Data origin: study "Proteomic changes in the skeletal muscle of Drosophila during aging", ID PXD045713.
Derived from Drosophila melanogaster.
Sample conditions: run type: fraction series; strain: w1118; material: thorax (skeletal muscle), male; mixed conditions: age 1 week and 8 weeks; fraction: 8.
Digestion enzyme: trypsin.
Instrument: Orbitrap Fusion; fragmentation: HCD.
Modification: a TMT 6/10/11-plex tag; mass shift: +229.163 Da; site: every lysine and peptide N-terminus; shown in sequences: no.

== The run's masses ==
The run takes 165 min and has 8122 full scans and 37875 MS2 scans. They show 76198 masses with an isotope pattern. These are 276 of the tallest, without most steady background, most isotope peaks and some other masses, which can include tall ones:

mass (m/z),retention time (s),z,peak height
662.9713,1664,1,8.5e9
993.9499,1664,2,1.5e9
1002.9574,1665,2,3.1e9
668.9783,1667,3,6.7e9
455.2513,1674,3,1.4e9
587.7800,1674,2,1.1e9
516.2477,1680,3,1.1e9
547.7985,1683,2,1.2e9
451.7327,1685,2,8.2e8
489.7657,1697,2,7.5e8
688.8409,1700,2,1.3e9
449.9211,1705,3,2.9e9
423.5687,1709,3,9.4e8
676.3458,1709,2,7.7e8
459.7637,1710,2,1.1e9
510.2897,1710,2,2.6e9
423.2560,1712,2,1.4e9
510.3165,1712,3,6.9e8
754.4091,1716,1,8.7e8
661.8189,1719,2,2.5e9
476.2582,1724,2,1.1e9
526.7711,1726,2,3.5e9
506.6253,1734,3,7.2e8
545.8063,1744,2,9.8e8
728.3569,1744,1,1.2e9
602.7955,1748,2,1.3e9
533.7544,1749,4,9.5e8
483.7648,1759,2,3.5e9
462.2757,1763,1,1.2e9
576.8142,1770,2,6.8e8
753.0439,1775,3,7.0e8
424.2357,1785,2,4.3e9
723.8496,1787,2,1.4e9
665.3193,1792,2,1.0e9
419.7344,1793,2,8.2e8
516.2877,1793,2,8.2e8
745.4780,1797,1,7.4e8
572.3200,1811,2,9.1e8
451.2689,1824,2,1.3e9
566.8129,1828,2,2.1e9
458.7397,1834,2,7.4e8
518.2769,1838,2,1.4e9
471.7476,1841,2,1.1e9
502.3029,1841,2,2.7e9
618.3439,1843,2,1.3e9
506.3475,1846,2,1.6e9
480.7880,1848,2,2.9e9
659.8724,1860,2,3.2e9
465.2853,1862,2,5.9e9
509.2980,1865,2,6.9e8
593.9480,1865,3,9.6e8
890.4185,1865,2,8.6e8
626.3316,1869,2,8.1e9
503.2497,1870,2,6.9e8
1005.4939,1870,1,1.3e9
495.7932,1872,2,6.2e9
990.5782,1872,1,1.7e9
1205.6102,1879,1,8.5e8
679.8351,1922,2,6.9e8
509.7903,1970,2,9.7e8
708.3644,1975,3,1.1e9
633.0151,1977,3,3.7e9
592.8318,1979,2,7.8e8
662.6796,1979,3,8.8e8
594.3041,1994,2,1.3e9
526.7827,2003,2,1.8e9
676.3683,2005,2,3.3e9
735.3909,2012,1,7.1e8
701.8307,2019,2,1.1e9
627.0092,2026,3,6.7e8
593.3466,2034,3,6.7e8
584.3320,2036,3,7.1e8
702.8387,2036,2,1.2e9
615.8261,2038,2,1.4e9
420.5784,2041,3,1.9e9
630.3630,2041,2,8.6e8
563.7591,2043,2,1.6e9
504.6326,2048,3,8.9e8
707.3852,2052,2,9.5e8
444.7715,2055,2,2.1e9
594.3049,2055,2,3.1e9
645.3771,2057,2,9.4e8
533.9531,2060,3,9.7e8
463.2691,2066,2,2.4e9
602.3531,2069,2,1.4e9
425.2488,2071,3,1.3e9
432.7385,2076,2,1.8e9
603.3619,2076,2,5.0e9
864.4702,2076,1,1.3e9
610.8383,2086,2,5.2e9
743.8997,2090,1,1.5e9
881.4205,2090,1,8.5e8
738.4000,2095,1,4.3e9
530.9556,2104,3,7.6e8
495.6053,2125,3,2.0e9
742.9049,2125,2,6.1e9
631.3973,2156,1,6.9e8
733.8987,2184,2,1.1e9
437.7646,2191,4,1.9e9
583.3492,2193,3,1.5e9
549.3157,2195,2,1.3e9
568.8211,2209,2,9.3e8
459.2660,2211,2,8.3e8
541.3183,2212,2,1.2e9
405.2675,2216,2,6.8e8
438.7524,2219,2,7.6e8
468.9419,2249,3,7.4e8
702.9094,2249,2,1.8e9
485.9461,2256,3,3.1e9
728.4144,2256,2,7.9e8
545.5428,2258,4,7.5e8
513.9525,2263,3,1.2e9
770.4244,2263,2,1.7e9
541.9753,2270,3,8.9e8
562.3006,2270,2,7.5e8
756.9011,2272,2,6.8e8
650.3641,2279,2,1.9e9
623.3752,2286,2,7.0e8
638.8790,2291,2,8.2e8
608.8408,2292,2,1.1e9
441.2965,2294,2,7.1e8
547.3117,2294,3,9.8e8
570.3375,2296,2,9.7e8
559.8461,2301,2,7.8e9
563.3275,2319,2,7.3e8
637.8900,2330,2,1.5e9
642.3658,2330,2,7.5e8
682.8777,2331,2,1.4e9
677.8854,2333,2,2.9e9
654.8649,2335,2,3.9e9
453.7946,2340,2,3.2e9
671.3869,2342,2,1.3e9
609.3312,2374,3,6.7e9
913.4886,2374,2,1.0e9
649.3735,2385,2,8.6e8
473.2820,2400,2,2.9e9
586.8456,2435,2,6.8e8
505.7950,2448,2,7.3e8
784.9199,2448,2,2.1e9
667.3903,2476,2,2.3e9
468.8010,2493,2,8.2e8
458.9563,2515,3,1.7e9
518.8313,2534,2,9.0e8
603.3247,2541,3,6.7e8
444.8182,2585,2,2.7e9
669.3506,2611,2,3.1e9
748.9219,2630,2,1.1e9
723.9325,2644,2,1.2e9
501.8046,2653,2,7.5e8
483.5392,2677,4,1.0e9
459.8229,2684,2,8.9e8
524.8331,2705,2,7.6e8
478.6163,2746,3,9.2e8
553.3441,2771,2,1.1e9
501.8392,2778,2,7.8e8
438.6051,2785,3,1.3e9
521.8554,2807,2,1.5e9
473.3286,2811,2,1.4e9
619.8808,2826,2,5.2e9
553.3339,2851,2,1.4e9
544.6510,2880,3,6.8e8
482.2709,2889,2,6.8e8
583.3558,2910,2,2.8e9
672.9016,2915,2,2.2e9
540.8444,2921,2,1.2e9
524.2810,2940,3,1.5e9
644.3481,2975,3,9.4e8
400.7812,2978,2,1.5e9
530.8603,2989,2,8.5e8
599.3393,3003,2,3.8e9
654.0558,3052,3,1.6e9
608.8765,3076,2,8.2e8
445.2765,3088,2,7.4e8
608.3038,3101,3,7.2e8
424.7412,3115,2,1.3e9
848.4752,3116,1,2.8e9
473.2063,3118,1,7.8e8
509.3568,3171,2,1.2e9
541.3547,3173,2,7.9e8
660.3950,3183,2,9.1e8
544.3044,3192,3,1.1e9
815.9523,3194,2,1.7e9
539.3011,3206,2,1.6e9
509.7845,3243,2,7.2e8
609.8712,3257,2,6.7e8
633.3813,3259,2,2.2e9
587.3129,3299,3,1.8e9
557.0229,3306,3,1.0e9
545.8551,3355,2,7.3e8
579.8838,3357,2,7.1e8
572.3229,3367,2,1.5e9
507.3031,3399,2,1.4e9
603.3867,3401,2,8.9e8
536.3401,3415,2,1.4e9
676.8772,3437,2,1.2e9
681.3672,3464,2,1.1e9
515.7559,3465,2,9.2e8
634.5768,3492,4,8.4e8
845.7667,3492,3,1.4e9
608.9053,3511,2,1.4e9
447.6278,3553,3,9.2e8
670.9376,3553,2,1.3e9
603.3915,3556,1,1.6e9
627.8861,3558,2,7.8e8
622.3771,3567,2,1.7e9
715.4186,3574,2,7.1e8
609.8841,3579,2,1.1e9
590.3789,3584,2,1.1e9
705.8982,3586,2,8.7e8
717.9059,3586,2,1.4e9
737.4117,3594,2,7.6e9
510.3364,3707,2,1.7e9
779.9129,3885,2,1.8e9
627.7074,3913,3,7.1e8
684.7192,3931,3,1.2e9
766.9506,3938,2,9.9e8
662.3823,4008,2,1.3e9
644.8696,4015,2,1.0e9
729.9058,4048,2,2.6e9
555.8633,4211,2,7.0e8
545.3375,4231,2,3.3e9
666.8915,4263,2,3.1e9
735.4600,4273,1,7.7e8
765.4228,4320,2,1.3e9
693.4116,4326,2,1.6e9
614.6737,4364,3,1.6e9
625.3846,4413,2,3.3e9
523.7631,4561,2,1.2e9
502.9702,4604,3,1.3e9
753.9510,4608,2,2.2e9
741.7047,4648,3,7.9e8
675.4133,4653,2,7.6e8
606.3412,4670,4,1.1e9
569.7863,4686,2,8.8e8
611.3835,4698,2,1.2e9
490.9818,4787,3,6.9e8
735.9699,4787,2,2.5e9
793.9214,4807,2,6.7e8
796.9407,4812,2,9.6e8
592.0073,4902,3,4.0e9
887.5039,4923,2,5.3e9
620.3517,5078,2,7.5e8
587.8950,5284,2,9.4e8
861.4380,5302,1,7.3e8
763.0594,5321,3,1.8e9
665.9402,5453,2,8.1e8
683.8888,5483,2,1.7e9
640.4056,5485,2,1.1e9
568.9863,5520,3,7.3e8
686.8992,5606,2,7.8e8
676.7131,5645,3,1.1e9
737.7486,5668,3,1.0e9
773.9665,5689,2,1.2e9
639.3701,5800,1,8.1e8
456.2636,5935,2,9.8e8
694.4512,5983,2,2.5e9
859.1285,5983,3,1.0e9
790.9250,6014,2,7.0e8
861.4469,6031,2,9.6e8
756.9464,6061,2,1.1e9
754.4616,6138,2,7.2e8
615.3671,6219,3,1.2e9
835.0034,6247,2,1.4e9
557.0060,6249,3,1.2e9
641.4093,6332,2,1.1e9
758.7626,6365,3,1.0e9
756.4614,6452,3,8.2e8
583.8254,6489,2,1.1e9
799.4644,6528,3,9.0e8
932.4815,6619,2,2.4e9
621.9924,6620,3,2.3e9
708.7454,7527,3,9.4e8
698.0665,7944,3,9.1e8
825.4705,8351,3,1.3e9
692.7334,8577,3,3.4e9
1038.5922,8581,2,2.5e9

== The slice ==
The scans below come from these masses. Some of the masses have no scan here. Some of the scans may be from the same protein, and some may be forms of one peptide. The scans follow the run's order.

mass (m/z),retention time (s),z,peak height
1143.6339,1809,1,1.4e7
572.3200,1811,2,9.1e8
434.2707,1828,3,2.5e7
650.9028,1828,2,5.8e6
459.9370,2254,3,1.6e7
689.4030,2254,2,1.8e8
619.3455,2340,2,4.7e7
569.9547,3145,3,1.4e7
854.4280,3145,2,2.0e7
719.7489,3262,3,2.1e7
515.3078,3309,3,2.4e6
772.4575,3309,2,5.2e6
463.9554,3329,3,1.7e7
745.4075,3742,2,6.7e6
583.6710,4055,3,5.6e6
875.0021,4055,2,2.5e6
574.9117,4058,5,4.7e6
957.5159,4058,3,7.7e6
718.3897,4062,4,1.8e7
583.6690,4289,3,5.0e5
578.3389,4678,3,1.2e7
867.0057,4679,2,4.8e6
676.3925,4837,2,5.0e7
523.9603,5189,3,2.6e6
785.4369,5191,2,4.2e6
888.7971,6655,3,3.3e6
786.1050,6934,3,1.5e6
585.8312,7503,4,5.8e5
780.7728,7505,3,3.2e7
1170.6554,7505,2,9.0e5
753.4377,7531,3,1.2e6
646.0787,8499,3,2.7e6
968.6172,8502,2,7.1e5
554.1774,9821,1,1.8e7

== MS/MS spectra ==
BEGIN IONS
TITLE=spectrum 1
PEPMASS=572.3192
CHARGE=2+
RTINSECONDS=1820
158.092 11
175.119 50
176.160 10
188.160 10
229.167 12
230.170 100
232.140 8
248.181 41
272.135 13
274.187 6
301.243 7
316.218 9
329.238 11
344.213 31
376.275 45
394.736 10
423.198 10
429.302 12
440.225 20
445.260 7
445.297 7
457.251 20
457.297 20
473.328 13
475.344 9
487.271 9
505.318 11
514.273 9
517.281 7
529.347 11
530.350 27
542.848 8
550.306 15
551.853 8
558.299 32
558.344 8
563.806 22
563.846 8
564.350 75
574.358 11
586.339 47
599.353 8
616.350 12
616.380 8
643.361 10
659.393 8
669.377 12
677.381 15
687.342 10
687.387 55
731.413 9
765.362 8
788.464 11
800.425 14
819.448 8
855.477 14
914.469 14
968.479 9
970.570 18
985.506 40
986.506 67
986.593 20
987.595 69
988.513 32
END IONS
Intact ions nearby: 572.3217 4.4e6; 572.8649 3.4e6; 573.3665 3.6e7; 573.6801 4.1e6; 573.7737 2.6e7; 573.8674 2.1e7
Candidate: NLETPANR, secure
From: Glutamine synthetase 1, mitochondrial (Gs1, P20477)
Fragment matches:
mz,ion
158.092,y1-NH3
175.119,y1
230.170,whole tag
272.135,y2-NH3
316.218,a1
344.213,b1
429.302,a2
440.225,y4-NH3
457.251,y4
457.297,b2
558.299,y5
558.344,a3
563.806,parent-NH3++
586.339,b3
659.393,a4
669.377,b4-H2O
687.342,y6
687.387,b4
800.425,y7
855.477,b6

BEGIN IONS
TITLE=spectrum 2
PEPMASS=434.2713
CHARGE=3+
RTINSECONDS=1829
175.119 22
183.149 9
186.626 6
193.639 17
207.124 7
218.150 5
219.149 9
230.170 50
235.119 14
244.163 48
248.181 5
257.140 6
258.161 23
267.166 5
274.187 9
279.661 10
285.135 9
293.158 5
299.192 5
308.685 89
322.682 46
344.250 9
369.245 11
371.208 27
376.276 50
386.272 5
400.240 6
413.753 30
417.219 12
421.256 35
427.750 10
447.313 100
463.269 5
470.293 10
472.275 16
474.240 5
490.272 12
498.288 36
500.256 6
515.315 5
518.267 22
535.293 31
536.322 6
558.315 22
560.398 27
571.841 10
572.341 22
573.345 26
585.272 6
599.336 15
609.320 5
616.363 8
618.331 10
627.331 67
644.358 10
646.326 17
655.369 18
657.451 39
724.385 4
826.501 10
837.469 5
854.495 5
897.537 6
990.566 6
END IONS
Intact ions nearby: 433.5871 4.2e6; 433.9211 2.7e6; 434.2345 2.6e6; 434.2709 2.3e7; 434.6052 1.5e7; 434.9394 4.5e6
Candidate: REEPLAK, secure
From: WD repeat-containing protein 26 homolog (CG7611, Q7K0L4)
Fragment matches:
mz,ion
193.639,b1++
230.170,whole tag
258.161,b2++
322.682,b3++
371.208,b4++
376.276,y1
386.272,b1
427.750,b5++
447.313,y2
463.269,b6++
498.288,b2-NH3
515.315,b2
560.398,y3
616.363,a3
627.331,b3-NH3
644.358,b3
657.451,y4
724.385,b4-NH3
826.501,a5
837.469,b5-NH3
854.495,b5

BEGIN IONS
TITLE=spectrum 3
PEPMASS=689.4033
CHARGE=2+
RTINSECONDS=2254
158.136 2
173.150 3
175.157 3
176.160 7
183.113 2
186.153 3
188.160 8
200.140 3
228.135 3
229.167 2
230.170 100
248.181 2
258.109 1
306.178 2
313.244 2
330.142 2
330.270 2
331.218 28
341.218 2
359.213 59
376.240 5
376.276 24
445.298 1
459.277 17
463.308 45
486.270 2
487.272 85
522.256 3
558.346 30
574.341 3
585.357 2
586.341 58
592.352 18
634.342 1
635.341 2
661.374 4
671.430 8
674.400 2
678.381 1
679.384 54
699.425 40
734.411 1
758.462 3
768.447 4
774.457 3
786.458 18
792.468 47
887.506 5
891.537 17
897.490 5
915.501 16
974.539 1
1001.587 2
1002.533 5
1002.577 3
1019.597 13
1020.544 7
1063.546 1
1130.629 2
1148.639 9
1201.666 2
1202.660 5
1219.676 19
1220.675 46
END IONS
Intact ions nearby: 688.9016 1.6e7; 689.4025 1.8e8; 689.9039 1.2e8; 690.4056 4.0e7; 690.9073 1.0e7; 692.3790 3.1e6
Candidate: EQVLSESK, secure
From: Probable 2-oxoadipate dehydrogenase complex component E1 homolog (Oadh, Q9VA02)
Fragment matches:
mz,ion
200.140,int QV-CO
228.135,int QV
230.170,whole tag
331.218,a1
341.218,int QVL
359.213,b1
376.276,y1
445.298,y2-H2O
459.277,a2
463.308,y2
487.272,b2
558.346,a3
574.341,y3-H2O
586.341,b3
592.352,y3
661.374,y4-H2O
671.430,a4
679.384,y4
699.425,b4
758.462,a5
768.447,b5-H2O
774.457,y5-H2O
786.458,b5
792.468,y5
887.506,a6
891.537,y6
897.490,b6-H2O
915.501,b6
974.539,a7
1001.587,y7-H2O
1002.533,b7
1002.577,y7-NH3
1019.597,y7

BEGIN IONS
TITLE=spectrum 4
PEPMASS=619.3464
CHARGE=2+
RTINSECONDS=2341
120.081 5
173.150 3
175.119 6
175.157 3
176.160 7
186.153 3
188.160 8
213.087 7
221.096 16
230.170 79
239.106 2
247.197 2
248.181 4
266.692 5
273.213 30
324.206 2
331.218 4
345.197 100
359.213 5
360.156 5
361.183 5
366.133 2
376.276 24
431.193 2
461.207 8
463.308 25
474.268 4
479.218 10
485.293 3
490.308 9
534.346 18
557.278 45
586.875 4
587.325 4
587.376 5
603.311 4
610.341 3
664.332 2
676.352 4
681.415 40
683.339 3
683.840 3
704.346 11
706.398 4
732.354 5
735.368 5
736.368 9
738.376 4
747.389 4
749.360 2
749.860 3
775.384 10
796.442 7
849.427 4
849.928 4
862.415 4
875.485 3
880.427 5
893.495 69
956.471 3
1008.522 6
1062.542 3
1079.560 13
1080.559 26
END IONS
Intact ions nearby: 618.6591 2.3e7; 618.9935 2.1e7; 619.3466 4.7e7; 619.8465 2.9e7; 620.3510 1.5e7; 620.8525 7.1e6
Candidate: DPDFASK, secure
From: Carbonic anhydrase (CAHbeta, Q9VHJ5)
Fragment matches:
mz,ion
120.081,immonium F
213.087,int PD
230.170,whole tag
345.197,b1
360.156,int PDF
376.276,y1
431.193,int PDFA
463.308,y2
534.346,y3
557.278,b3
610.341,parent-H2O++
676.352,a4
681.415,y4
704.346,b4
747.389,a5
775.384,b5
796.442,y5
862.415,b6
875.485,y6-H2O
893.495,y6

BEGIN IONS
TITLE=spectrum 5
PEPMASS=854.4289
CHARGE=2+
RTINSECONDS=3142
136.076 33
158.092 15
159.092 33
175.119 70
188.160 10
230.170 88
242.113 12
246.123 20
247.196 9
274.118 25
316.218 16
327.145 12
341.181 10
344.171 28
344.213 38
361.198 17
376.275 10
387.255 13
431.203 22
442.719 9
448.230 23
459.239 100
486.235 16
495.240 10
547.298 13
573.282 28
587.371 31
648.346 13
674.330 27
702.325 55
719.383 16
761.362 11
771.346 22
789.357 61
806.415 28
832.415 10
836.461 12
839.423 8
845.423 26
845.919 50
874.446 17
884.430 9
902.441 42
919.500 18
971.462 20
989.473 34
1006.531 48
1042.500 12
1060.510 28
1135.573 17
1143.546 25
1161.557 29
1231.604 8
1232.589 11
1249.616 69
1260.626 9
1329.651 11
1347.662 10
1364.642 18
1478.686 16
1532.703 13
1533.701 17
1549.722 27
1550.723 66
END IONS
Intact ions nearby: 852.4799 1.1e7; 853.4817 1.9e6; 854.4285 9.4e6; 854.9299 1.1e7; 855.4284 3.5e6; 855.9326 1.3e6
Candidate: NDNESLSATVSWR, secure
From: Eukaryotic initiation factor 4B (eIF4B, Q7PLL3)
Fragment matches:
mz,ion
158.092,y1-NH3
159.092,immonium W
175.119,y1
230.170,whole tag
246.123,int SW-CO
274.118,int SW
316.218,a1
344.171,y2-NH3
344.213,b1
361.198,y2
431.203,y3-NH3
448.230,y3
459.239,b2
547.298,y4
573.282,b3
648.346,y5
674.330,a4
702.325,b4
719.383,y6
761.362,a5
771.346,b5-H2O
789.357,b5
806.415,y7
845.423,parent-H2O++
845.919,parent-NH3++
874.446,a6
884.430,b6-H2O
902.441,b6
919.500,y8
971.462,b7-H2O
989.473,b7
1006.531,y9
1042.500,b8-H2O
1060.510,b8
1135.573,y10
1143.546,b9-H2O
1161.557,b9
1231.604,y11-H2O
1232.589,y11-NH3
1249.616,y11
1260.626,b10
1329.651,b11-H2O
1347.662,b11
1364.642,y12

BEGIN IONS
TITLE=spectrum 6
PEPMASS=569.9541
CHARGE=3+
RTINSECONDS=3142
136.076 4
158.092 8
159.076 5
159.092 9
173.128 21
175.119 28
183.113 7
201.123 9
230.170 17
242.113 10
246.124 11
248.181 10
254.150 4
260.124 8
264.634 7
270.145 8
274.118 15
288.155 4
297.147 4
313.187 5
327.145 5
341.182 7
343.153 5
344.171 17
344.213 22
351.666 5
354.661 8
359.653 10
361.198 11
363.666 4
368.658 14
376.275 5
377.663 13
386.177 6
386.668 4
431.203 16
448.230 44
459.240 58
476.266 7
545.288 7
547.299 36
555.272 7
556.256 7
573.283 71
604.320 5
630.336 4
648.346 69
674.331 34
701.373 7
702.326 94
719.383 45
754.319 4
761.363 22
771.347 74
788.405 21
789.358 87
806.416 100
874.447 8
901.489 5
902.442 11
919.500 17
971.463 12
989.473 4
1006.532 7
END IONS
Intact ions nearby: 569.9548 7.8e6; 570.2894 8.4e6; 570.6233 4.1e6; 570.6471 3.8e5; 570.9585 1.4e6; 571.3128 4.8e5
Same neutral mass as scan 5, at another charge and at about the same time. Shared peaks include that scan's y2, y3, y4, y5, y6, y7, y8 and y9.
Candidate: NDNESLSATVSWR, secure
From: Eukaryotic initiation factor 4B (eIF4B, Q7PLL3)
Fragment matches:
mz,ion
158.092,y1-NH3
159.076,int SA
159.092,immonium W
173.128,int SL-CO
175.119,y1
183.113,int SL-H2O
201.123,int SL
230.170,whole tag
242.113,int SAT-H2O
246.124,int SW-CO
260.124,int SAT
270.145,int SLS-H2O
274.118,int SW
288.155,int SLS
344.171,y2-NH3
344.213,b1
361.198,y2
431.203,y3-NH3
448.230,y3
459.240,b2
545.288,a3
547.299,y4
555.272,b3-H2O
556.256,b3-NH3
573.283,b3
630.336,y5-H2O
648.346,y5
674.331,a4
701.373,y6-H2O
702.326,b4
719.383,y6
761.363,a5
771.347,b5-H2O
788.405,y7-H2O
789.358,b5
806.416,y7
874.447,a6
901.489,y8-H2O
902.442,b6
919.500,y8
971.463,b7-H2O
989.473,b7
1006.532,y9

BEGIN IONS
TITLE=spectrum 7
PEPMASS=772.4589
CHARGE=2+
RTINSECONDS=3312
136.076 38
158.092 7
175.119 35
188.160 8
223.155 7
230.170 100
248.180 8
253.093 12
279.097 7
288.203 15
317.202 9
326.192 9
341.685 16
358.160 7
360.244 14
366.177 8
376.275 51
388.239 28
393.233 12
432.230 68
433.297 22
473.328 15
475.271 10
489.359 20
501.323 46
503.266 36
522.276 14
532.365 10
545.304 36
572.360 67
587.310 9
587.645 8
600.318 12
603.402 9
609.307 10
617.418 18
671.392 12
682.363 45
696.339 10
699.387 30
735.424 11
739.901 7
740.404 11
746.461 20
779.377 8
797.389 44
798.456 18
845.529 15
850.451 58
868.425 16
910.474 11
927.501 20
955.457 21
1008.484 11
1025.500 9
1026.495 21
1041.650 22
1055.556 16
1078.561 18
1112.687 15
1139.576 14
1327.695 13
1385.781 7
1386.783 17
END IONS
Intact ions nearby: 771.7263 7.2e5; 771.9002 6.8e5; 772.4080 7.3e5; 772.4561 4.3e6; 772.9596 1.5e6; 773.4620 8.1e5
Candidate: SDAPVVEQIK, secure
From: IP13792p (Dmel\CG5191, Q9I7I6)
Fragment matches:
mz,ion
230.170,whole tag
317.202,b1
376.275,y1
432.230,b2
475.271,a3
489.359,y2
503.266,b3
600.318,b4
617.418,y3
671.392,a5
699.387,b5
746.461,y4
798.456,b6
845.529,y5
927.501,b7
1041.650,y7
1055.556,b8
1112.687,y8

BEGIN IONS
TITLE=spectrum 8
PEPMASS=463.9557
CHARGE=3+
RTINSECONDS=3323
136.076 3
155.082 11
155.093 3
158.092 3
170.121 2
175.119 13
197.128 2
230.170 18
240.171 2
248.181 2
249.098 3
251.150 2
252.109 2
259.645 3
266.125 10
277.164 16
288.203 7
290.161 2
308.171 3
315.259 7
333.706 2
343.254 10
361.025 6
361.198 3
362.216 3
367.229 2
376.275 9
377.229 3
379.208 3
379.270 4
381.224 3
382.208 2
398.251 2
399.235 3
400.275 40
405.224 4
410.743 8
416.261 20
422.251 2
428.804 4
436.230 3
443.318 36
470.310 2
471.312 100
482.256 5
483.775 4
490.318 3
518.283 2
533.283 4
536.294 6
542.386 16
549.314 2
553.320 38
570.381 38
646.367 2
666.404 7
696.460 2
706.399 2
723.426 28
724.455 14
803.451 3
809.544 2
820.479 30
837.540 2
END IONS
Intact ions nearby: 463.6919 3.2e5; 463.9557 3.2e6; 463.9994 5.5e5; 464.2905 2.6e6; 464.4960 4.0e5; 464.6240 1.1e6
Candidate: IGAVPGIHQLR, secure
From: Caseinolytic protease chaperone subunit, isoform C (ClpX, A0A0B4LID7)
Fragment matches:
mz,ion
155.082,int PG
158.092,y1-NH3
175.119,y1
197.128,int VP
230.170,whole tag
251.150,int IH
266.125,int HQ
277.164,y4++
288.203,y2
308.171,int GIH
315.259,a1
333.706,y5++
343.254,b1
362.216,y6++
379.208,int IHQ
398.251,y3-H2O
399.235,y3-NH3
400.275,b2
405.224,int PGIH
410.743,y7++
416.261,y3
436.230,int GIHQ
443.318,a3
471.312,b3
533.283,int PGIHQ
536.294,y4-NH3
542.386,a4
553.320,y4
570.381,b4
646.367,int PGIHQL
666.404,y5
696.460,a6
706.399,y6-NH3
723.426,y6
724.455,b6
803.451,y7-NH3
809.544,a7
820.479,y7
837.540,b7

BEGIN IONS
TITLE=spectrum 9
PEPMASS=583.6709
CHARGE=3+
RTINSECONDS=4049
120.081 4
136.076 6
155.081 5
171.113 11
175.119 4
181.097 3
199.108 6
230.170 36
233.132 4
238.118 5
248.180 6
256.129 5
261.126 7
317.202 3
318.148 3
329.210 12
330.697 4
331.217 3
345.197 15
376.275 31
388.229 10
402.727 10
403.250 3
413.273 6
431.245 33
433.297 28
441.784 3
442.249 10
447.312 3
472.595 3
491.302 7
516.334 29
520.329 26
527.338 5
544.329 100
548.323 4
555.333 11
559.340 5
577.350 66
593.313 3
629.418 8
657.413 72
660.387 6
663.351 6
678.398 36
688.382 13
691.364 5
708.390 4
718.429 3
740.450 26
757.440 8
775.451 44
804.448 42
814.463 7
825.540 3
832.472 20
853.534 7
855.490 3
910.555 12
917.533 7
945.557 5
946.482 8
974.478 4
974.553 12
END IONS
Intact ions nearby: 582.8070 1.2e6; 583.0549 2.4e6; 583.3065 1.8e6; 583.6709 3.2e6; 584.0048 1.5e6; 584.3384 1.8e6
Candidate: SNIIM(ox)LGPTGSGK, secure
From: Caseinolytic protease chaperone subunit, isoform C (ClpX, A0A0B4LID7)
Fragment matches:
mz,ion
155.081,int GP
171.113,int LG
181.097,int PT-H2O
199.108,int PT
230.170,whole tag
233.132,int IM(ox)-CO
238.118,int GPT-H2O
256.129,int GPT
261.126,int IM(ox)
317.202,b1
318.148,int M(ox)LG
330.697,y5-H2O++
376.275,y1
388.229,y6++
403.250,a2
431.245,b2
433.297,y2
516.334,a3
520.329,y3
544.329,b3
559.340,y4-H2O
577.350,y4
629.418,a4
657.413,b4
660.387,y5-H2O
678.398,y5
708.390,y12-NH3++
740.450,b5-CH4SO
757.440,y6-H2O
775.451,y6
804.448,b5
814.463,y7-H2O
832.472,y7
853.534,b6-CH4SO
910.555,b7-CH4SO
917.533,b6
945.557,y8
974.553,b7

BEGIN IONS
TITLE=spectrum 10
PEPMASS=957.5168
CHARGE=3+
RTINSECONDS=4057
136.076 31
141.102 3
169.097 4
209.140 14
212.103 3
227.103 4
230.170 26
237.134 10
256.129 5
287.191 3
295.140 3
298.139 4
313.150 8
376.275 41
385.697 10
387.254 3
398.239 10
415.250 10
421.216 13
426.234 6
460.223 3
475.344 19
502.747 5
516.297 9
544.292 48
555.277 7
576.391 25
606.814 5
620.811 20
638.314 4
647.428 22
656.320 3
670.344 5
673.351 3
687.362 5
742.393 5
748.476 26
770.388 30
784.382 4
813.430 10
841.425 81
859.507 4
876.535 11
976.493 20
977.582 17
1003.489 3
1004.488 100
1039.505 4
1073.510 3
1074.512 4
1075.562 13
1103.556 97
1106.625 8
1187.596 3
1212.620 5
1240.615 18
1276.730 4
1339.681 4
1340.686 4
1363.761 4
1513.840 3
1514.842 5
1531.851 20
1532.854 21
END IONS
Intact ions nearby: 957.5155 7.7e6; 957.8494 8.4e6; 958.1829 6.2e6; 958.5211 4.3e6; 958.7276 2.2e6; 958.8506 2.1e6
Candidate: GQEPEAYVHVPASGLETQTATVK, secure
From: Nahoda protein (nahoda, Q9GP66)
Fragment matches:
mz,ion
136.076,immonium Y
141.102,int PA-CO
169.097,int PA
209.140,int VH-CO
227.103,int EP
230.170,whole tag
237.134,int VH
256.129,int PAS
287.191,b1
298.139,int PEA
313.150,int PASG
376.275,y1
387.254,a2
415.250,b2
426.234,int PASGL
475.344,y2
516.297,a3
544.292,b3
555.277,int PASGLE
576.391,y3
620.811,b9++
647.428,y4
670.344,b10++
742.393,a5
748.476,y5
770.388,b5
813.430,a6
841.425,b6
859.507,y6-NH3
876.535,y6
976.493,a7
977.582,y7
1004.488,b7
1075.562,a8
1103.556,b8
1106.625,y8
1212.620,a9
1240.615,b9
1276.730,y10
1339.681,b10
1340.686,b10 13C
1363.761,y11
1513.840,y13-H2O
1531.851,y13
1532.854,y13 13C

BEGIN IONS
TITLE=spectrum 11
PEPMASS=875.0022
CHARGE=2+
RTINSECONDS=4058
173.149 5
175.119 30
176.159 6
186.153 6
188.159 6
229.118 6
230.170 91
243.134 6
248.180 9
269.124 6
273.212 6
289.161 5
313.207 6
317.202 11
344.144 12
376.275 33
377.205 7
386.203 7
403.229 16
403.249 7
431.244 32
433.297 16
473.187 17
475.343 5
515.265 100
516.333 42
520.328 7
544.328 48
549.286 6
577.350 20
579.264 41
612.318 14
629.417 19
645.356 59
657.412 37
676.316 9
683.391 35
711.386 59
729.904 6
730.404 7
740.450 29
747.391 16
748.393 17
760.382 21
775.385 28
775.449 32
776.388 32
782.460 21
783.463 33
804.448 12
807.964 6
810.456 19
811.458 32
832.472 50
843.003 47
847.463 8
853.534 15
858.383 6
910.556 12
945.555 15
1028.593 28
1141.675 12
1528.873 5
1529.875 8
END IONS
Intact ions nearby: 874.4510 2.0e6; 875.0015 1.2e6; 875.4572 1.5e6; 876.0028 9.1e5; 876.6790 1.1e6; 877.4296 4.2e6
The same neutral mass as scan 9, at another charge and at about the same time. Shared peaks include scan 9's b5, y1, y2, y3, y4, y6, y7 and y8.
Candidate: SNIIM(ox)LGPTGSGK, secure
From: Caseinolytic protease chaperone subunit, isoform C (ClpX, A0A0B4LID7)
Fragment matches:
mz,ion
230.170,whole tag
317.202,b1
376.275,y1
403.249,a2
431.244,b2
433.297,y2
516.333,a3
520.328,y3
544.328,b3
577.350,y4
629.417,a4
657.412,b4
740.450,b5-CH4SO
775.449,y6
804.448,b5
832.472,y7
843.003,parent-CH4SO++
853.534,b6-CH4SO
910.556,b7-CH4SO
945.555,y8
1028.593,y9-CH4SO
1141.675,y10-CH4SO

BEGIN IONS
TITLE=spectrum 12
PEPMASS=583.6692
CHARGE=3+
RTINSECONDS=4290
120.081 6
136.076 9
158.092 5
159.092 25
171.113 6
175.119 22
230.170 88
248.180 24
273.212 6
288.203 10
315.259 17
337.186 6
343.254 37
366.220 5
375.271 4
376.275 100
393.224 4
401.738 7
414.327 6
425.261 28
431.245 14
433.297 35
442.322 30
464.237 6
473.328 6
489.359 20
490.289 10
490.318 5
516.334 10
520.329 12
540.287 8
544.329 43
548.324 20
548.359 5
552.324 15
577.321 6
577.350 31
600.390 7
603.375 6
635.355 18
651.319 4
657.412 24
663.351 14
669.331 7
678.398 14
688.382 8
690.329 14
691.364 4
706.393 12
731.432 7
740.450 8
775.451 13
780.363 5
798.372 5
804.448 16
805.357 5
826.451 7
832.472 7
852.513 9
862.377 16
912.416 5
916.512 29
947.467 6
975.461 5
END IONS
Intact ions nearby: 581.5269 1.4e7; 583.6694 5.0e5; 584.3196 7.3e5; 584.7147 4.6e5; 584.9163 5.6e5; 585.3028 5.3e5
The same neutral mass as scan 11, at another charge, but 4 min later. Shared peaks include that scan's b4, b5, y1, y2, y3, y4, y6 and y7.
Candidate: SNIIM(ox)LGPTGSGK, secure
From: Caseinolytic protease chaperone subunit, isoform C (ClpX, A0A0B4LID7)
Fragment matches:
mz,ion
230.170,whole tag
376.275,y1
431.245,b2
433.297,y2
516.334,a3
520.329,y3
544.329,b3
577.350,y4
657.412,b4
678.398,y5
740.450,b5-CH4SO
775.451,y6
804.448,b5
832.472,y7

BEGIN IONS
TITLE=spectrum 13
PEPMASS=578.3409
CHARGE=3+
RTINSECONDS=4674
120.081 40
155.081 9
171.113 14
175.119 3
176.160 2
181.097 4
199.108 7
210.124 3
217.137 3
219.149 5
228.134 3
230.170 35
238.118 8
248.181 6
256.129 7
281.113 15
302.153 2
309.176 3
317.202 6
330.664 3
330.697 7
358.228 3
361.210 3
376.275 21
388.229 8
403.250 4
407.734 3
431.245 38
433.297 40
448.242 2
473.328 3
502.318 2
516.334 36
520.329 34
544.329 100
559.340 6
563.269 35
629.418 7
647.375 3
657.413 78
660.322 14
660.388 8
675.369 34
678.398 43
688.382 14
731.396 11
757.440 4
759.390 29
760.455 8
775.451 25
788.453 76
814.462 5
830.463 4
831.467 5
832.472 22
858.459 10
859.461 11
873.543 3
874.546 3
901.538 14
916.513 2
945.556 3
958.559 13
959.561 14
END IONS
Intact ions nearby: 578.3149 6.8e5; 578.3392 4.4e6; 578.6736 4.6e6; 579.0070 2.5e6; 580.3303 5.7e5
Compared with scan 12, this peptide measures about 15.98 Da lighter. Recurring here: that scan's b3, b4, y1, y2, y3, y5, y6 and y7. Shifted by that mass: scan 12's b5 to 788.453.
Candidate: SNIIMLGPTGSGK, secure
From: Caseinolytic protease chaperone subunit, isoform C (ClpX, A0A0B4LID7)
Fragment matches:
mz,ion
155.081,int GP
171.113,int LG
181.097,int PT-H2O
199.108,int PT
228.134,int NI
230.170,whole tag
238.118,int GPT-H2O
256.129,int GPT
302.153,int MLG
317.202,b1
330.697,y5-H2O++
376.275,y1
388.229,y6++
403.250,a2
407.734,y7-H2O++
431.245,b2
433.297,y2
502.318,y3-H2O
516.334,a3
520.329,y3
544.329,b3
559.340,y4-H2O
629.418,a4
657.413,b4
660.388,y5-H2O
678.398,y5
757.440,y6-H2O
760.455,a5
775.451,y6
788.453,b5
814.462,y7-H2O
832.472,y7
873.543,a6
901.538,b6
945.556,y8
958.559,b7
959.561,b7 13C

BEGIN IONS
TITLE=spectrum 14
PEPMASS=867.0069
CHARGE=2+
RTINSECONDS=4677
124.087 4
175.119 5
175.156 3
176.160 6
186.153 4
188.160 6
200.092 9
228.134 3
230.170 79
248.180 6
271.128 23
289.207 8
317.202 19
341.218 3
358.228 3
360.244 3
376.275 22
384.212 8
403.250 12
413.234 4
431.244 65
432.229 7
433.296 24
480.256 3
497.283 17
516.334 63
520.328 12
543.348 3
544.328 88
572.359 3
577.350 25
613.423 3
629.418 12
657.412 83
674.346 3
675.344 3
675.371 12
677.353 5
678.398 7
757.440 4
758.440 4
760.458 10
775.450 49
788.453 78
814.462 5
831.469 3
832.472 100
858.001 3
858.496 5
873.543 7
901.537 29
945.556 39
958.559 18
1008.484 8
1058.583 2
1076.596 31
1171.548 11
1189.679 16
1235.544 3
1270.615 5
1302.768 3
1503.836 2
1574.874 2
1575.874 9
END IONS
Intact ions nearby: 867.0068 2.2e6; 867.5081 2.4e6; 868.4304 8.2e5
The same neutral mass as scan 13, at another charge and at about the same time. Recurring here: that scan's b7, y1, y2, y3, y5, y6, y7 and y8.
Candidate: SNIIMLGPTGSGK, secure
From: Caseinolytic protease chaperone subunit, isoform C (ClpX, A0A0B4LID7)
Fragment matches:
mz,ion
228.134,int NI
230.170,whole tag
289.207,a1
317.202,b1
341.218,int NII
376.275,y1
403.250,a2
413.234,b2-H2O
431.244,b2
433.296,y2
516.334,a3
520.328,y3
544.328,b3
577.350,y4
629.418,a4
657.412,b4
678.398,y5
757.440,y6-H2O
760.458,a5
775.450,y6
788.453,b5
814.462,y7-H2O
832.472,y7
858.001,parent-H2O++
858.496,parent-NH3++
873.543,a6
901.537,b6
945.556,y8
958.559,b7
1058.583,y9-H2O
1076.596,y9
1189.679,y10
1302.768,y11

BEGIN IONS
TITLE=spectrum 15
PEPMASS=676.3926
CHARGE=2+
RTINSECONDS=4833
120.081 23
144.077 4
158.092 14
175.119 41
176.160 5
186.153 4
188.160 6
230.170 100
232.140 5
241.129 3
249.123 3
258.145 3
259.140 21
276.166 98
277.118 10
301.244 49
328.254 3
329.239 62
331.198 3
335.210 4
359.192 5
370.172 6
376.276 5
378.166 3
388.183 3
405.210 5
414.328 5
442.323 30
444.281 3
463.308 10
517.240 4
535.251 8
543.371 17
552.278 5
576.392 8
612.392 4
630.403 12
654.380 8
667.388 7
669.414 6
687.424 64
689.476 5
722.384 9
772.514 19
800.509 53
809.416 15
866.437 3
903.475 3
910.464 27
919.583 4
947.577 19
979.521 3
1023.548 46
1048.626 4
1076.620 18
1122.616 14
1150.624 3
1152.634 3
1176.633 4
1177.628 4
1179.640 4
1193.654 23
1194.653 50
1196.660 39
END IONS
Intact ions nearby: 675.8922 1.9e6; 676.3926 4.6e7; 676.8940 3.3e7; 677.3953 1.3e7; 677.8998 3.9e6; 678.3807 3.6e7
Candidate: VLTSGIFETR, secure
From: G protein alpha s subunit (Galphas, P20354)
Fragment matches:
mz,ion
120.081,immonium F
158.092,y1-NH3
175.119,y1
230.170,whole tag
249.123,int FE-CO
258.145,int SGI
259.140,y2-NH3
276.166,y2
277.118,int FE
301.244,a1
329.239,b1
359.192,int LTSG
378.166,int FET
388.183,y3-NH3
405.210,y3
414.328,a2
442.323,b2
535.251,y4-NH3
543.371,b3
552.278,y4
612.392,b4-H2O
630.403,b4
667.388,parent-H2O++
669.414,b5-H2O
687.424,b5
722.384,y6
772.514,a6
800.509,b6
809.416,y7
910.464,y8
919.583,a7
947.577,b7
1023.548,y9
1048.626,a8
1076.620,b8

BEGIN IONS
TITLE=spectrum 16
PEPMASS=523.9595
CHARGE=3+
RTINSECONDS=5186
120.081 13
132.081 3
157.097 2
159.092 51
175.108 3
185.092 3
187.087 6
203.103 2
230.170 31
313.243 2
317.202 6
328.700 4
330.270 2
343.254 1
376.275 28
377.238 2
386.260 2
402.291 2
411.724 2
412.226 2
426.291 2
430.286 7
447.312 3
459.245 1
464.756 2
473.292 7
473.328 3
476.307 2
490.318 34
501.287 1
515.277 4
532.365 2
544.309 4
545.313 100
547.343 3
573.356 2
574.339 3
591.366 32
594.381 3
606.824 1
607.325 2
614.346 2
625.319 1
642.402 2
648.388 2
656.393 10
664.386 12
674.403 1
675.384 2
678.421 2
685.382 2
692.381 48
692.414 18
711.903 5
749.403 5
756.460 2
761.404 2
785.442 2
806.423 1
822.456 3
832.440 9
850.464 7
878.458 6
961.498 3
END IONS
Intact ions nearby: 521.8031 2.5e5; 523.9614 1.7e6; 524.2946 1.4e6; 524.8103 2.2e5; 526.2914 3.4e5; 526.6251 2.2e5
Candidate: SLDFWTTNK, secure
From: GH03273p (CG8128, Q961V9)
Fragment matches:
mz,ion
120.081,immonium F
159.092,immonium W
175.108,int TT-CO
185.092,int TT-H2O
203.103,int TT
230.170,whole tag
317.202,b1
376.275,y1
402.291,a2
430.286,b2
473.292,y2-NH3
490.318,y2
545.313,b3
573.356,y3-H2O
574.339,y3-NH3
591.366,y3
664.386,a4
674.403,y4-H2O
675.384,y4-NH3
692.381,b4
692.414,y4
785.442,parent++
850.464,a5
878.458,b5
961.498,b6-H2O

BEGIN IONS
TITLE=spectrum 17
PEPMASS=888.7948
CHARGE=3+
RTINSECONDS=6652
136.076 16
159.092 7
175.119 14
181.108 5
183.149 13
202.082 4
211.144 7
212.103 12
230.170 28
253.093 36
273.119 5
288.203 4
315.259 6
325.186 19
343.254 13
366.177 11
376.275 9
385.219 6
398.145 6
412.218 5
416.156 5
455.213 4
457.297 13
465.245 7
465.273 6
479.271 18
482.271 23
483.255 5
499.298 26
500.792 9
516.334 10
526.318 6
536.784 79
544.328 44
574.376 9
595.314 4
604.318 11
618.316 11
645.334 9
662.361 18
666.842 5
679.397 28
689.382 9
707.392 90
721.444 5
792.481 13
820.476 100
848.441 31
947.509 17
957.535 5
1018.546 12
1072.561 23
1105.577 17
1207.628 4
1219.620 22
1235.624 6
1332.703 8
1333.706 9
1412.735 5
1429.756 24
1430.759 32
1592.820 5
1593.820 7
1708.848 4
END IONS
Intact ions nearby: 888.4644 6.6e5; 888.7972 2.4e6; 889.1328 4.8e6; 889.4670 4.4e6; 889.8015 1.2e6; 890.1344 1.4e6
Candidate: INSYLHDYPLNSAVWYPNLR, secure
From: Putative fatty acyl-CoA reductase CG8306 (CG8306, Q960W6)
Fragment matches:
mz,ion
136.076,immonium Y
159.092,immonium W
175.119,y1
183.149,int PL-CO
202.082,int NS
211.144,int PL
212.103,int PN
230.170,whole tag
253.093,int HD
273.119,int NSA
288.203,y2
315.259,a1
325.186,int PLN
343.254,b1
366.177,int LHD
385.219,y3-NH3
412.218,int PLNS
416.156,int HDY
457.297,b2
479.271,b6++
482.271,y4-NH3
483.255,int PLNSA
499.298,y4
516.334,a3
526.318,b3-H2O
536.784,b7++
544.328,b3
618.316,b8++
645.334,y5-NH3
662.361,y5
666.842,b9++
679.397,a4
689.382,b4-H2O
707.392,b4
792.481,a5
820.476,b5
848.441,y6
947.509,y7
957.535,b6
1018.546,y8
1072.561,b7
1105.577,y9
1207.628,a8
1219.620,y10
1235.624,b8
1412.735,y12-NH3
1429.756,y12
1430.759,y12 13C
1592.820,y13
1593.820,y13 13C

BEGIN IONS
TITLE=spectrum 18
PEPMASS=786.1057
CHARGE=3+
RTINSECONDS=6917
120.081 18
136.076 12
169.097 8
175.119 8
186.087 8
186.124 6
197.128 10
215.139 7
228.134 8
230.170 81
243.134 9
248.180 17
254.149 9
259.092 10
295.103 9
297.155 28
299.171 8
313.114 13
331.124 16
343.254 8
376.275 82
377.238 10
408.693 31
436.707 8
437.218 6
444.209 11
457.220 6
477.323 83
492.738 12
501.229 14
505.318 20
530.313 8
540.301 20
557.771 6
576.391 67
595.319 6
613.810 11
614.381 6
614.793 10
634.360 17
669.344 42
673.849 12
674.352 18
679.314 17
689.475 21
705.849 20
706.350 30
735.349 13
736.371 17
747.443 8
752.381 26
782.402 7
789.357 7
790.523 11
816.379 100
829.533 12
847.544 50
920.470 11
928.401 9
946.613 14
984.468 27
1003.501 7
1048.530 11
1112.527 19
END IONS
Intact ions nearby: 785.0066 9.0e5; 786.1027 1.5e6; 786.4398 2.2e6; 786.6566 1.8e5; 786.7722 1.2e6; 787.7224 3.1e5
Candidate: FYEM(ox)PAQLNAVGTLVTK, secure
From: GH07301p (CT9987, Q9W0J9)
Fragment matches:
mz,ion
120.081,immonium F
136.076,immonium Y
169.097,int PA
186.087,int NA
197.128,int TL-H2O
215.139,int TL
228.134,int LN
230.170,whole tag
297.155,int PAQ
299.171,int LNA
376.275,y1
377.238,b1
477.323,y2
540.301,b2
576.391,y3
595.319,int PAQLNA
614.381,y10-NH3++
669.344,b3
689.475,y4
752.381,b4-CH4SO
790.523,y5
816.379,b4
829.533,y6-H2O
847.544,y6
920.470,b6-CH4SO
946.613,y7
984.468,b6
1048.530,b7-CH4SO
1112.527,b7

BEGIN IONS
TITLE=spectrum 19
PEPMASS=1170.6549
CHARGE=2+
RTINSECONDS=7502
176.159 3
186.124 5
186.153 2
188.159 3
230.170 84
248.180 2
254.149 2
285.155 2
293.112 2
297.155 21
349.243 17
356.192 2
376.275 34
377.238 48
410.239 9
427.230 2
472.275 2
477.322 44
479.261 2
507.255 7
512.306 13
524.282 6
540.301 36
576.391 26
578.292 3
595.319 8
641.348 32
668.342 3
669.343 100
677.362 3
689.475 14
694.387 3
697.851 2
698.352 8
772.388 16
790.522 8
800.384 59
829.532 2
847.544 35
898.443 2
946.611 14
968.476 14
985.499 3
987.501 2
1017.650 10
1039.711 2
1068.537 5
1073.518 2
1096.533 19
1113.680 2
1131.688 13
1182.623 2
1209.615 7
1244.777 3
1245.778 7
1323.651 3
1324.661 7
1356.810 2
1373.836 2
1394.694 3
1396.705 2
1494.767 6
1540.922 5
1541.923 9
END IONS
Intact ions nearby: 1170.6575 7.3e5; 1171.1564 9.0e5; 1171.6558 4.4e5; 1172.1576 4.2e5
Compared with scan 18, this peptide measures about 16.00 Da lighter. Shared peaks include that scan's b3, y1, y2, y3, y4, y5, y6 and y7. Shifted by that mass: that scan's b4 to 800.384, b6 to 968.476, b7 to 1096.533.
Candidate: FYEMPAQLNAVGTLVTK, secure
From: GH07301p (CT9987, Q9W0J9)
Fragment matches:
mz,ion
230.170,whole tag
285.155,int NAV
293.112,int YE
297.155,int PAQ
349.243,a1
356.192,int QLN
376.275,y1
377.238,b1
410.239,int PAQL
427.230,int AQLN
477.322,y2
512.306,a2
524.282,int PAQLN
540.301,b2
576.391,y3
595.319,int PAQLNA
641.348,a3
669.343,b3
689.475,y4
772.388,a4
790.522,y5
800.384,b4
829.532,y6-H2O
847.544,y6
946.611,y7
968.476,b6
1017.650,y8
1068.537,a7
1096.533,b7
1113.680,y9-H2O
1131.688,y9
1209.615,b8
1244.777,y10
1323.651,b9
1394.694,b10
1540.922,y13
1541.923,y13 13C

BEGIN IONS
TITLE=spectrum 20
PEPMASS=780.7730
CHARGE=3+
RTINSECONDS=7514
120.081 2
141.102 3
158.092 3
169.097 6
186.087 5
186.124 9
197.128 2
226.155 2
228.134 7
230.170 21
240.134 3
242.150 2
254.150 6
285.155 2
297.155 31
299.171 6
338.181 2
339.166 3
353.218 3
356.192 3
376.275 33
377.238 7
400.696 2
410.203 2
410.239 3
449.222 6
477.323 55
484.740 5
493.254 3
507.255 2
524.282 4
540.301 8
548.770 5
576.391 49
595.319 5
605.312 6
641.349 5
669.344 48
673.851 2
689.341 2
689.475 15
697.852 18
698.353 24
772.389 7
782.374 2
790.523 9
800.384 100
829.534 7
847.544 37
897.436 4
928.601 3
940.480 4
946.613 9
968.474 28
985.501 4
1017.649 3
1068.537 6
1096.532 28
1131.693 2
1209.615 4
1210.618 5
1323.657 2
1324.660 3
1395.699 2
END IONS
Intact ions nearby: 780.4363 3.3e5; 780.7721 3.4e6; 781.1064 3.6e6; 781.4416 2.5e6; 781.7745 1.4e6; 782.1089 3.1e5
Same neutral mass as scan 19, at another charge and at about the same time. Shared peaks include scan 19's y2, y3, y4, y5, y6, y7, y8 and y9.
Candidate: FYEMPAQLNAVGTLVTK, secure
From: GH07301p (CT9987, Q9W0J9)
Fragment matches:
mz,ion
120.081,immonium F
141.102,int PA-CO
158.092,int NA-CO
169.097,int PA
186.087,int NA
228.134,int LN
230.170,whole tag
242.150,int QL
285.155,int NAV
297.155,int PAQ
299.171,int LNA
356.192,int QLN
376.275,y1
377.238,b1
410.239,int PAQL
477.323,y2
524.282,int PAQLN
540.301,b2
576.391,y3
595.319,int PAQLNA
641.349,a3
669.344,b3
689.475,y4
772.389,a4
782.374,b4-H2O
790.523,y5
800.384,b4
829.534,y6-H2O
847.544,y6
897.436,b5
928.601,y7-H2O
940.480,a6
946.613,y7
968.474,b6
1017.649,y8
1068.537,a7
1096.532,b7
1131.693,y9
1209.615,b8
1210.618,b8 13C
1323.657,b9
1324.660,b9 13C

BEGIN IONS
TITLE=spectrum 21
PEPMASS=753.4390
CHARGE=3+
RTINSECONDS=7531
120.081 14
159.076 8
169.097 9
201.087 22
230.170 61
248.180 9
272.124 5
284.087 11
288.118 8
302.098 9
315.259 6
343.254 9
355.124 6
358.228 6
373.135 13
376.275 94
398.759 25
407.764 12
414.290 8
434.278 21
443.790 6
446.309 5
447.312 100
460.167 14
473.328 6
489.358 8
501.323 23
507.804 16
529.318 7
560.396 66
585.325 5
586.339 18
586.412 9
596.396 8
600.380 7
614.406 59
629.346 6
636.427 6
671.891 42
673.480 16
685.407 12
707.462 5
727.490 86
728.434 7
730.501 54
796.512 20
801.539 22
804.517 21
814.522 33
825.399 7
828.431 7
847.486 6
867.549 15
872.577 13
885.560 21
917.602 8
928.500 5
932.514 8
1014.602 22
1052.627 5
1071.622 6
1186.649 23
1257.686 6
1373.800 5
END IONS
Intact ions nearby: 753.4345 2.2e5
Candidate: LASIISAEGDAEAAGLLAK, secure
From: Prohibitin 1 (Phb1, P24156)
Fragment matches:
mz,ion
159.076,int AS
201.087,int AE
230.170,whole tag
272.124,int AEA
284.087,int EGD-H2O
288.118,int SAE
302.098,int EGD
315.259,a1
343.254,b1
373.135,int AEGD
376.275,y1
414.290,b2
447.312,y2
473.328,a3
501.323,b3
560.396,y3
586.412,a4
596.396,b4-H2O
614.406,b4
673.480,y4
727.490,b5
730.501,y5
796.512,b6-H2O
801.539,y6
814.522,b6
867.549,b7-H2O
872.577,y7
885.560,b7
1014.602,b8
1071.622,b9
1186.649,b10
1257.686,b11
Likely also present: GIEKPPFDLPAFIK/3 at m/z 753.79, with y2 489.358, b3 529.318, y3 636.427, y4 707.462, y5 804.517, y6 917.602, y10 1373.800

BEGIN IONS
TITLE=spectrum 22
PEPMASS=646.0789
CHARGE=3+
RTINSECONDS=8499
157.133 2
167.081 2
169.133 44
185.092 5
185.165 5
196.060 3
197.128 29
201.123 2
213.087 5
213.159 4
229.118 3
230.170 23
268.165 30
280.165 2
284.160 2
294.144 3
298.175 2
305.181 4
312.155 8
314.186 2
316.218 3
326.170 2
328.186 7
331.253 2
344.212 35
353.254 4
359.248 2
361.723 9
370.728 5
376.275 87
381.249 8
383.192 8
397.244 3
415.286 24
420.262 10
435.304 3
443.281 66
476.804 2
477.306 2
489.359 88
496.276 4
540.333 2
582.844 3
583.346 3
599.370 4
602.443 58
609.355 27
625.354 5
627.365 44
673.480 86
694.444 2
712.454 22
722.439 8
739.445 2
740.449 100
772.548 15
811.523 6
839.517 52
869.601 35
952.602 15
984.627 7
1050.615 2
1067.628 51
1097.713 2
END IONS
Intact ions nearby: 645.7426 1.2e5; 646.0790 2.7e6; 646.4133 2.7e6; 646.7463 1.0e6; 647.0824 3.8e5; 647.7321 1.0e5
Candidate: NVPSLVLDPVALIK, secure
From: JmjC domain-containing histone demethylation protein 1 (Kdm2, Q9VHH9)
Fragment matches:
mz,ion
167.081,int PS-H2O
169.133,int VP-CO
185.092,int PS
185.165,int LV-CO
197.128,int VP
201.123,int SL
213.087,int DP
213.159,int LV
229.118,int LD
230.170,whole tag
268.165,int PVA
280.165,int PSL-H2O
284.160,int VPS
298.175,int PSL
312.155,int DPV
316.218,a1
326.170,int LDP
328.186,int VLD
344.212,b1
359.248,y1-NH3
376.275,y1
381.249,int PVAL
383.192,int DPVA
397.244,int VPSL
415.286,a2
435.304,y6++
443.281,b2
489.359,y2
540.333,b3
599.370,a4
602.443,y3
609.355,b4-H2O
625.354,int PSLVLD
627.365,b4
673.480,y4
712.454,a5
722.439,b5-H2O
740.449,b5
772.548,y5
811.523,a6
839.517,b6
869.601,y6
952.602,b7
984.627,y7
1067.628,b8
1097.713,y8

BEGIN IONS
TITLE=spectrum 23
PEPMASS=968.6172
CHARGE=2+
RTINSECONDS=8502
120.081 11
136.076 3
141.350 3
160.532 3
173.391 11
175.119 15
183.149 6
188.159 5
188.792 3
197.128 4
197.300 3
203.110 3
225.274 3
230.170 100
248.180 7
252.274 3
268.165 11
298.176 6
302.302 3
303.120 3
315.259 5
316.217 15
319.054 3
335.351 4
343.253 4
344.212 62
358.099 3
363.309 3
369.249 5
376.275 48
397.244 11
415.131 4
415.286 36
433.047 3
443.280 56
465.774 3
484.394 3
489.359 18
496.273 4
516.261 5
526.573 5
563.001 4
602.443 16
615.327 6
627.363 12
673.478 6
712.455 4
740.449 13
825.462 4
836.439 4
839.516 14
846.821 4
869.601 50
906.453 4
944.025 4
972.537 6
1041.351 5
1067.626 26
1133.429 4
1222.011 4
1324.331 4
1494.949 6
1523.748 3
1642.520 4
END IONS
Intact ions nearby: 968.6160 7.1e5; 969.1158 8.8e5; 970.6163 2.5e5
Same neutral mass as scan 22, in a different charge state and at about the same time. Shared peaks include that scan's b5, b6, b8, y1, y2, y3, y4 and y6.
Candidate: NVPSLVLDPVALIK, secure
From: JmjC domain-containing histone demethylation protein 1 (Kdm2, Q9VHH9)
Fragment matches:
mz,ion
197.128,int VP
230.170,whole tag
268.165,int PVA
298.176,int PSL
316.217,a1
344.212,b1
376.275,y1
397.244,int VPSL
415.286,a2
443.280,b2
489.359,y2
602.443,y3
627.363,b4
673.478,y4
712.455,a5
740.449,b5
839.516,b6
869.601,y6
1067.626,b8

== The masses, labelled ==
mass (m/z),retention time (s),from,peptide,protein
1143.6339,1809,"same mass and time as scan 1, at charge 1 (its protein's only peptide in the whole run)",NLETPANR,Gs1 (rests on one peptide)
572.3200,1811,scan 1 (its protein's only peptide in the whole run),NLETPANR,Gs1 (rests on one peptide)
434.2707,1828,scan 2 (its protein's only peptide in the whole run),REEPLAK,CG7611 (rests on one peptide)
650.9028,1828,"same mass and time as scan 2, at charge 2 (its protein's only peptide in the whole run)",REEPLAK,CG7611 (rests on one peptide)
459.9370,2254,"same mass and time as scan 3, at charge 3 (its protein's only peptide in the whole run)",EQVLSESK,Oadh (rests on one peptide)
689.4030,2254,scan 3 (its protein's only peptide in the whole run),EQVLSESK,Oadh (rests on one peptide)
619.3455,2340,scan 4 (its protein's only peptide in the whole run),DPDFASK,CAHbeta (rests on one peptide)
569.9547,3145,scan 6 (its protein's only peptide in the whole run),NDNESLSATVSWR,eIF4B (rests on one peptide)
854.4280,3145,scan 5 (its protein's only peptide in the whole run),NDNESLSATVSWR,eIF4B (rests on one peptide)
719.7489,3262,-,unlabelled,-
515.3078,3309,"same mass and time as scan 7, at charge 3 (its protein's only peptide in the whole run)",SDAPVVEQIK,IP13792p (Q9I7I6) (rests on one peptide)
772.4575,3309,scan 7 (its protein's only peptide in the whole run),SDAPVVEQIK,IP13792p (Q9I7I6) (rests on one peptide)
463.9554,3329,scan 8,IGAVPGIHQLR,ClpX
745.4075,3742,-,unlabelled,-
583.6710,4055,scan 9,SNIIM(ox)LGPTGSGK,ClpX
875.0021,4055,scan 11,SNIIM(ox)LGPTGSGK,ClpX
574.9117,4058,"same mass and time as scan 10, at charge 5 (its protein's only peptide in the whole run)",GQEPEAYVHVPASGLETQTATVK,nahoda (rests on one peptide)
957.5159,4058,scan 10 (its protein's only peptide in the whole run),GQEPEAYVHVPASGLETQTATVK,nahoda (rests on one peptide)
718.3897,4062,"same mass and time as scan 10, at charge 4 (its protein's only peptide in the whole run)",GQEPEAYVHVPASGLETQTATVK,nahoda (rests on one peptide)
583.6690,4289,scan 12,SNIIM(ox)LGPTGSGK,ClpX
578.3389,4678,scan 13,SNIIMLGPTGSGK,ClpX
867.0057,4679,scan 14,SNIIMLGPTGSGK,ClpX
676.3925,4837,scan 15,VLTSGIFETR,Galphas
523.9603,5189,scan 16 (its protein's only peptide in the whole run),SLDFWTTNK,GH03273p (Q961V9) (rests on one peptide)
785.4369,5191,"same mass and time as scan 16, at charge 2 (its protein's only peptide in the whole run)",SLDFWTTNK,GH03273p (Q961V9) (rests on one peptide)
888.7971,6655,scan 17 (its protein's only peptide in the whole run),INSYLHDYPLNSAVWYPNLR,CG8306 (rests on one peptide)
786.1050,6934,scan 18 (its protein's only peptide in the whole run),FYEM(ox)PAQLNAVGTLVTK,GH07301p (Q9W0J9) (rests on one peptide)
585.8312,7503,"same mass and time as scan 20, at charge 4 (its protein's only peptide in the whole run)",FYEMPAQLNAVGTLVTK,GH07301p (Q9W0J9) (rests on one peptide)
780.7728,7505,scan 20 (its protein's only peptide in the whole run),FYEMPAQLNAVGTLVTK,GH07301p (Q9W0J9) (rests on one peptide)
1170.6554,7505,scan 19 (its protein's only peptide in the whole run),FYEMPAQLNAVGTLVTK,GH07301p (Q9W0J9) (rests on one peptide)
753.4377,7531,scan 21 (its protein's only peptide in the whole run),LASIISAEGDAEAAGLLAK,Phb1 (rests on one peptide)
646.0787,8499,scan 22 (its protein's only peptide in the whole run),NVPSLVLDPVALIK,Kdm2 (rests on one peptide)
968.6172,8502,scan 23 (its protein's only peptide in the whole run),NVPSLVLDPVALIK,Kdm2 (rests on one peptide)
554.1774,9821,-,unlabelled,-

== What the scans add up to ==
- Scans 8, 9, 11, 12, 13 and 14: 2 peptides of Caseinolytic protease chaperone subunit, isoform C (ClpX, A0A0B4LID7). These scans cover residues 328-340 and 404-414 of its 679 residues.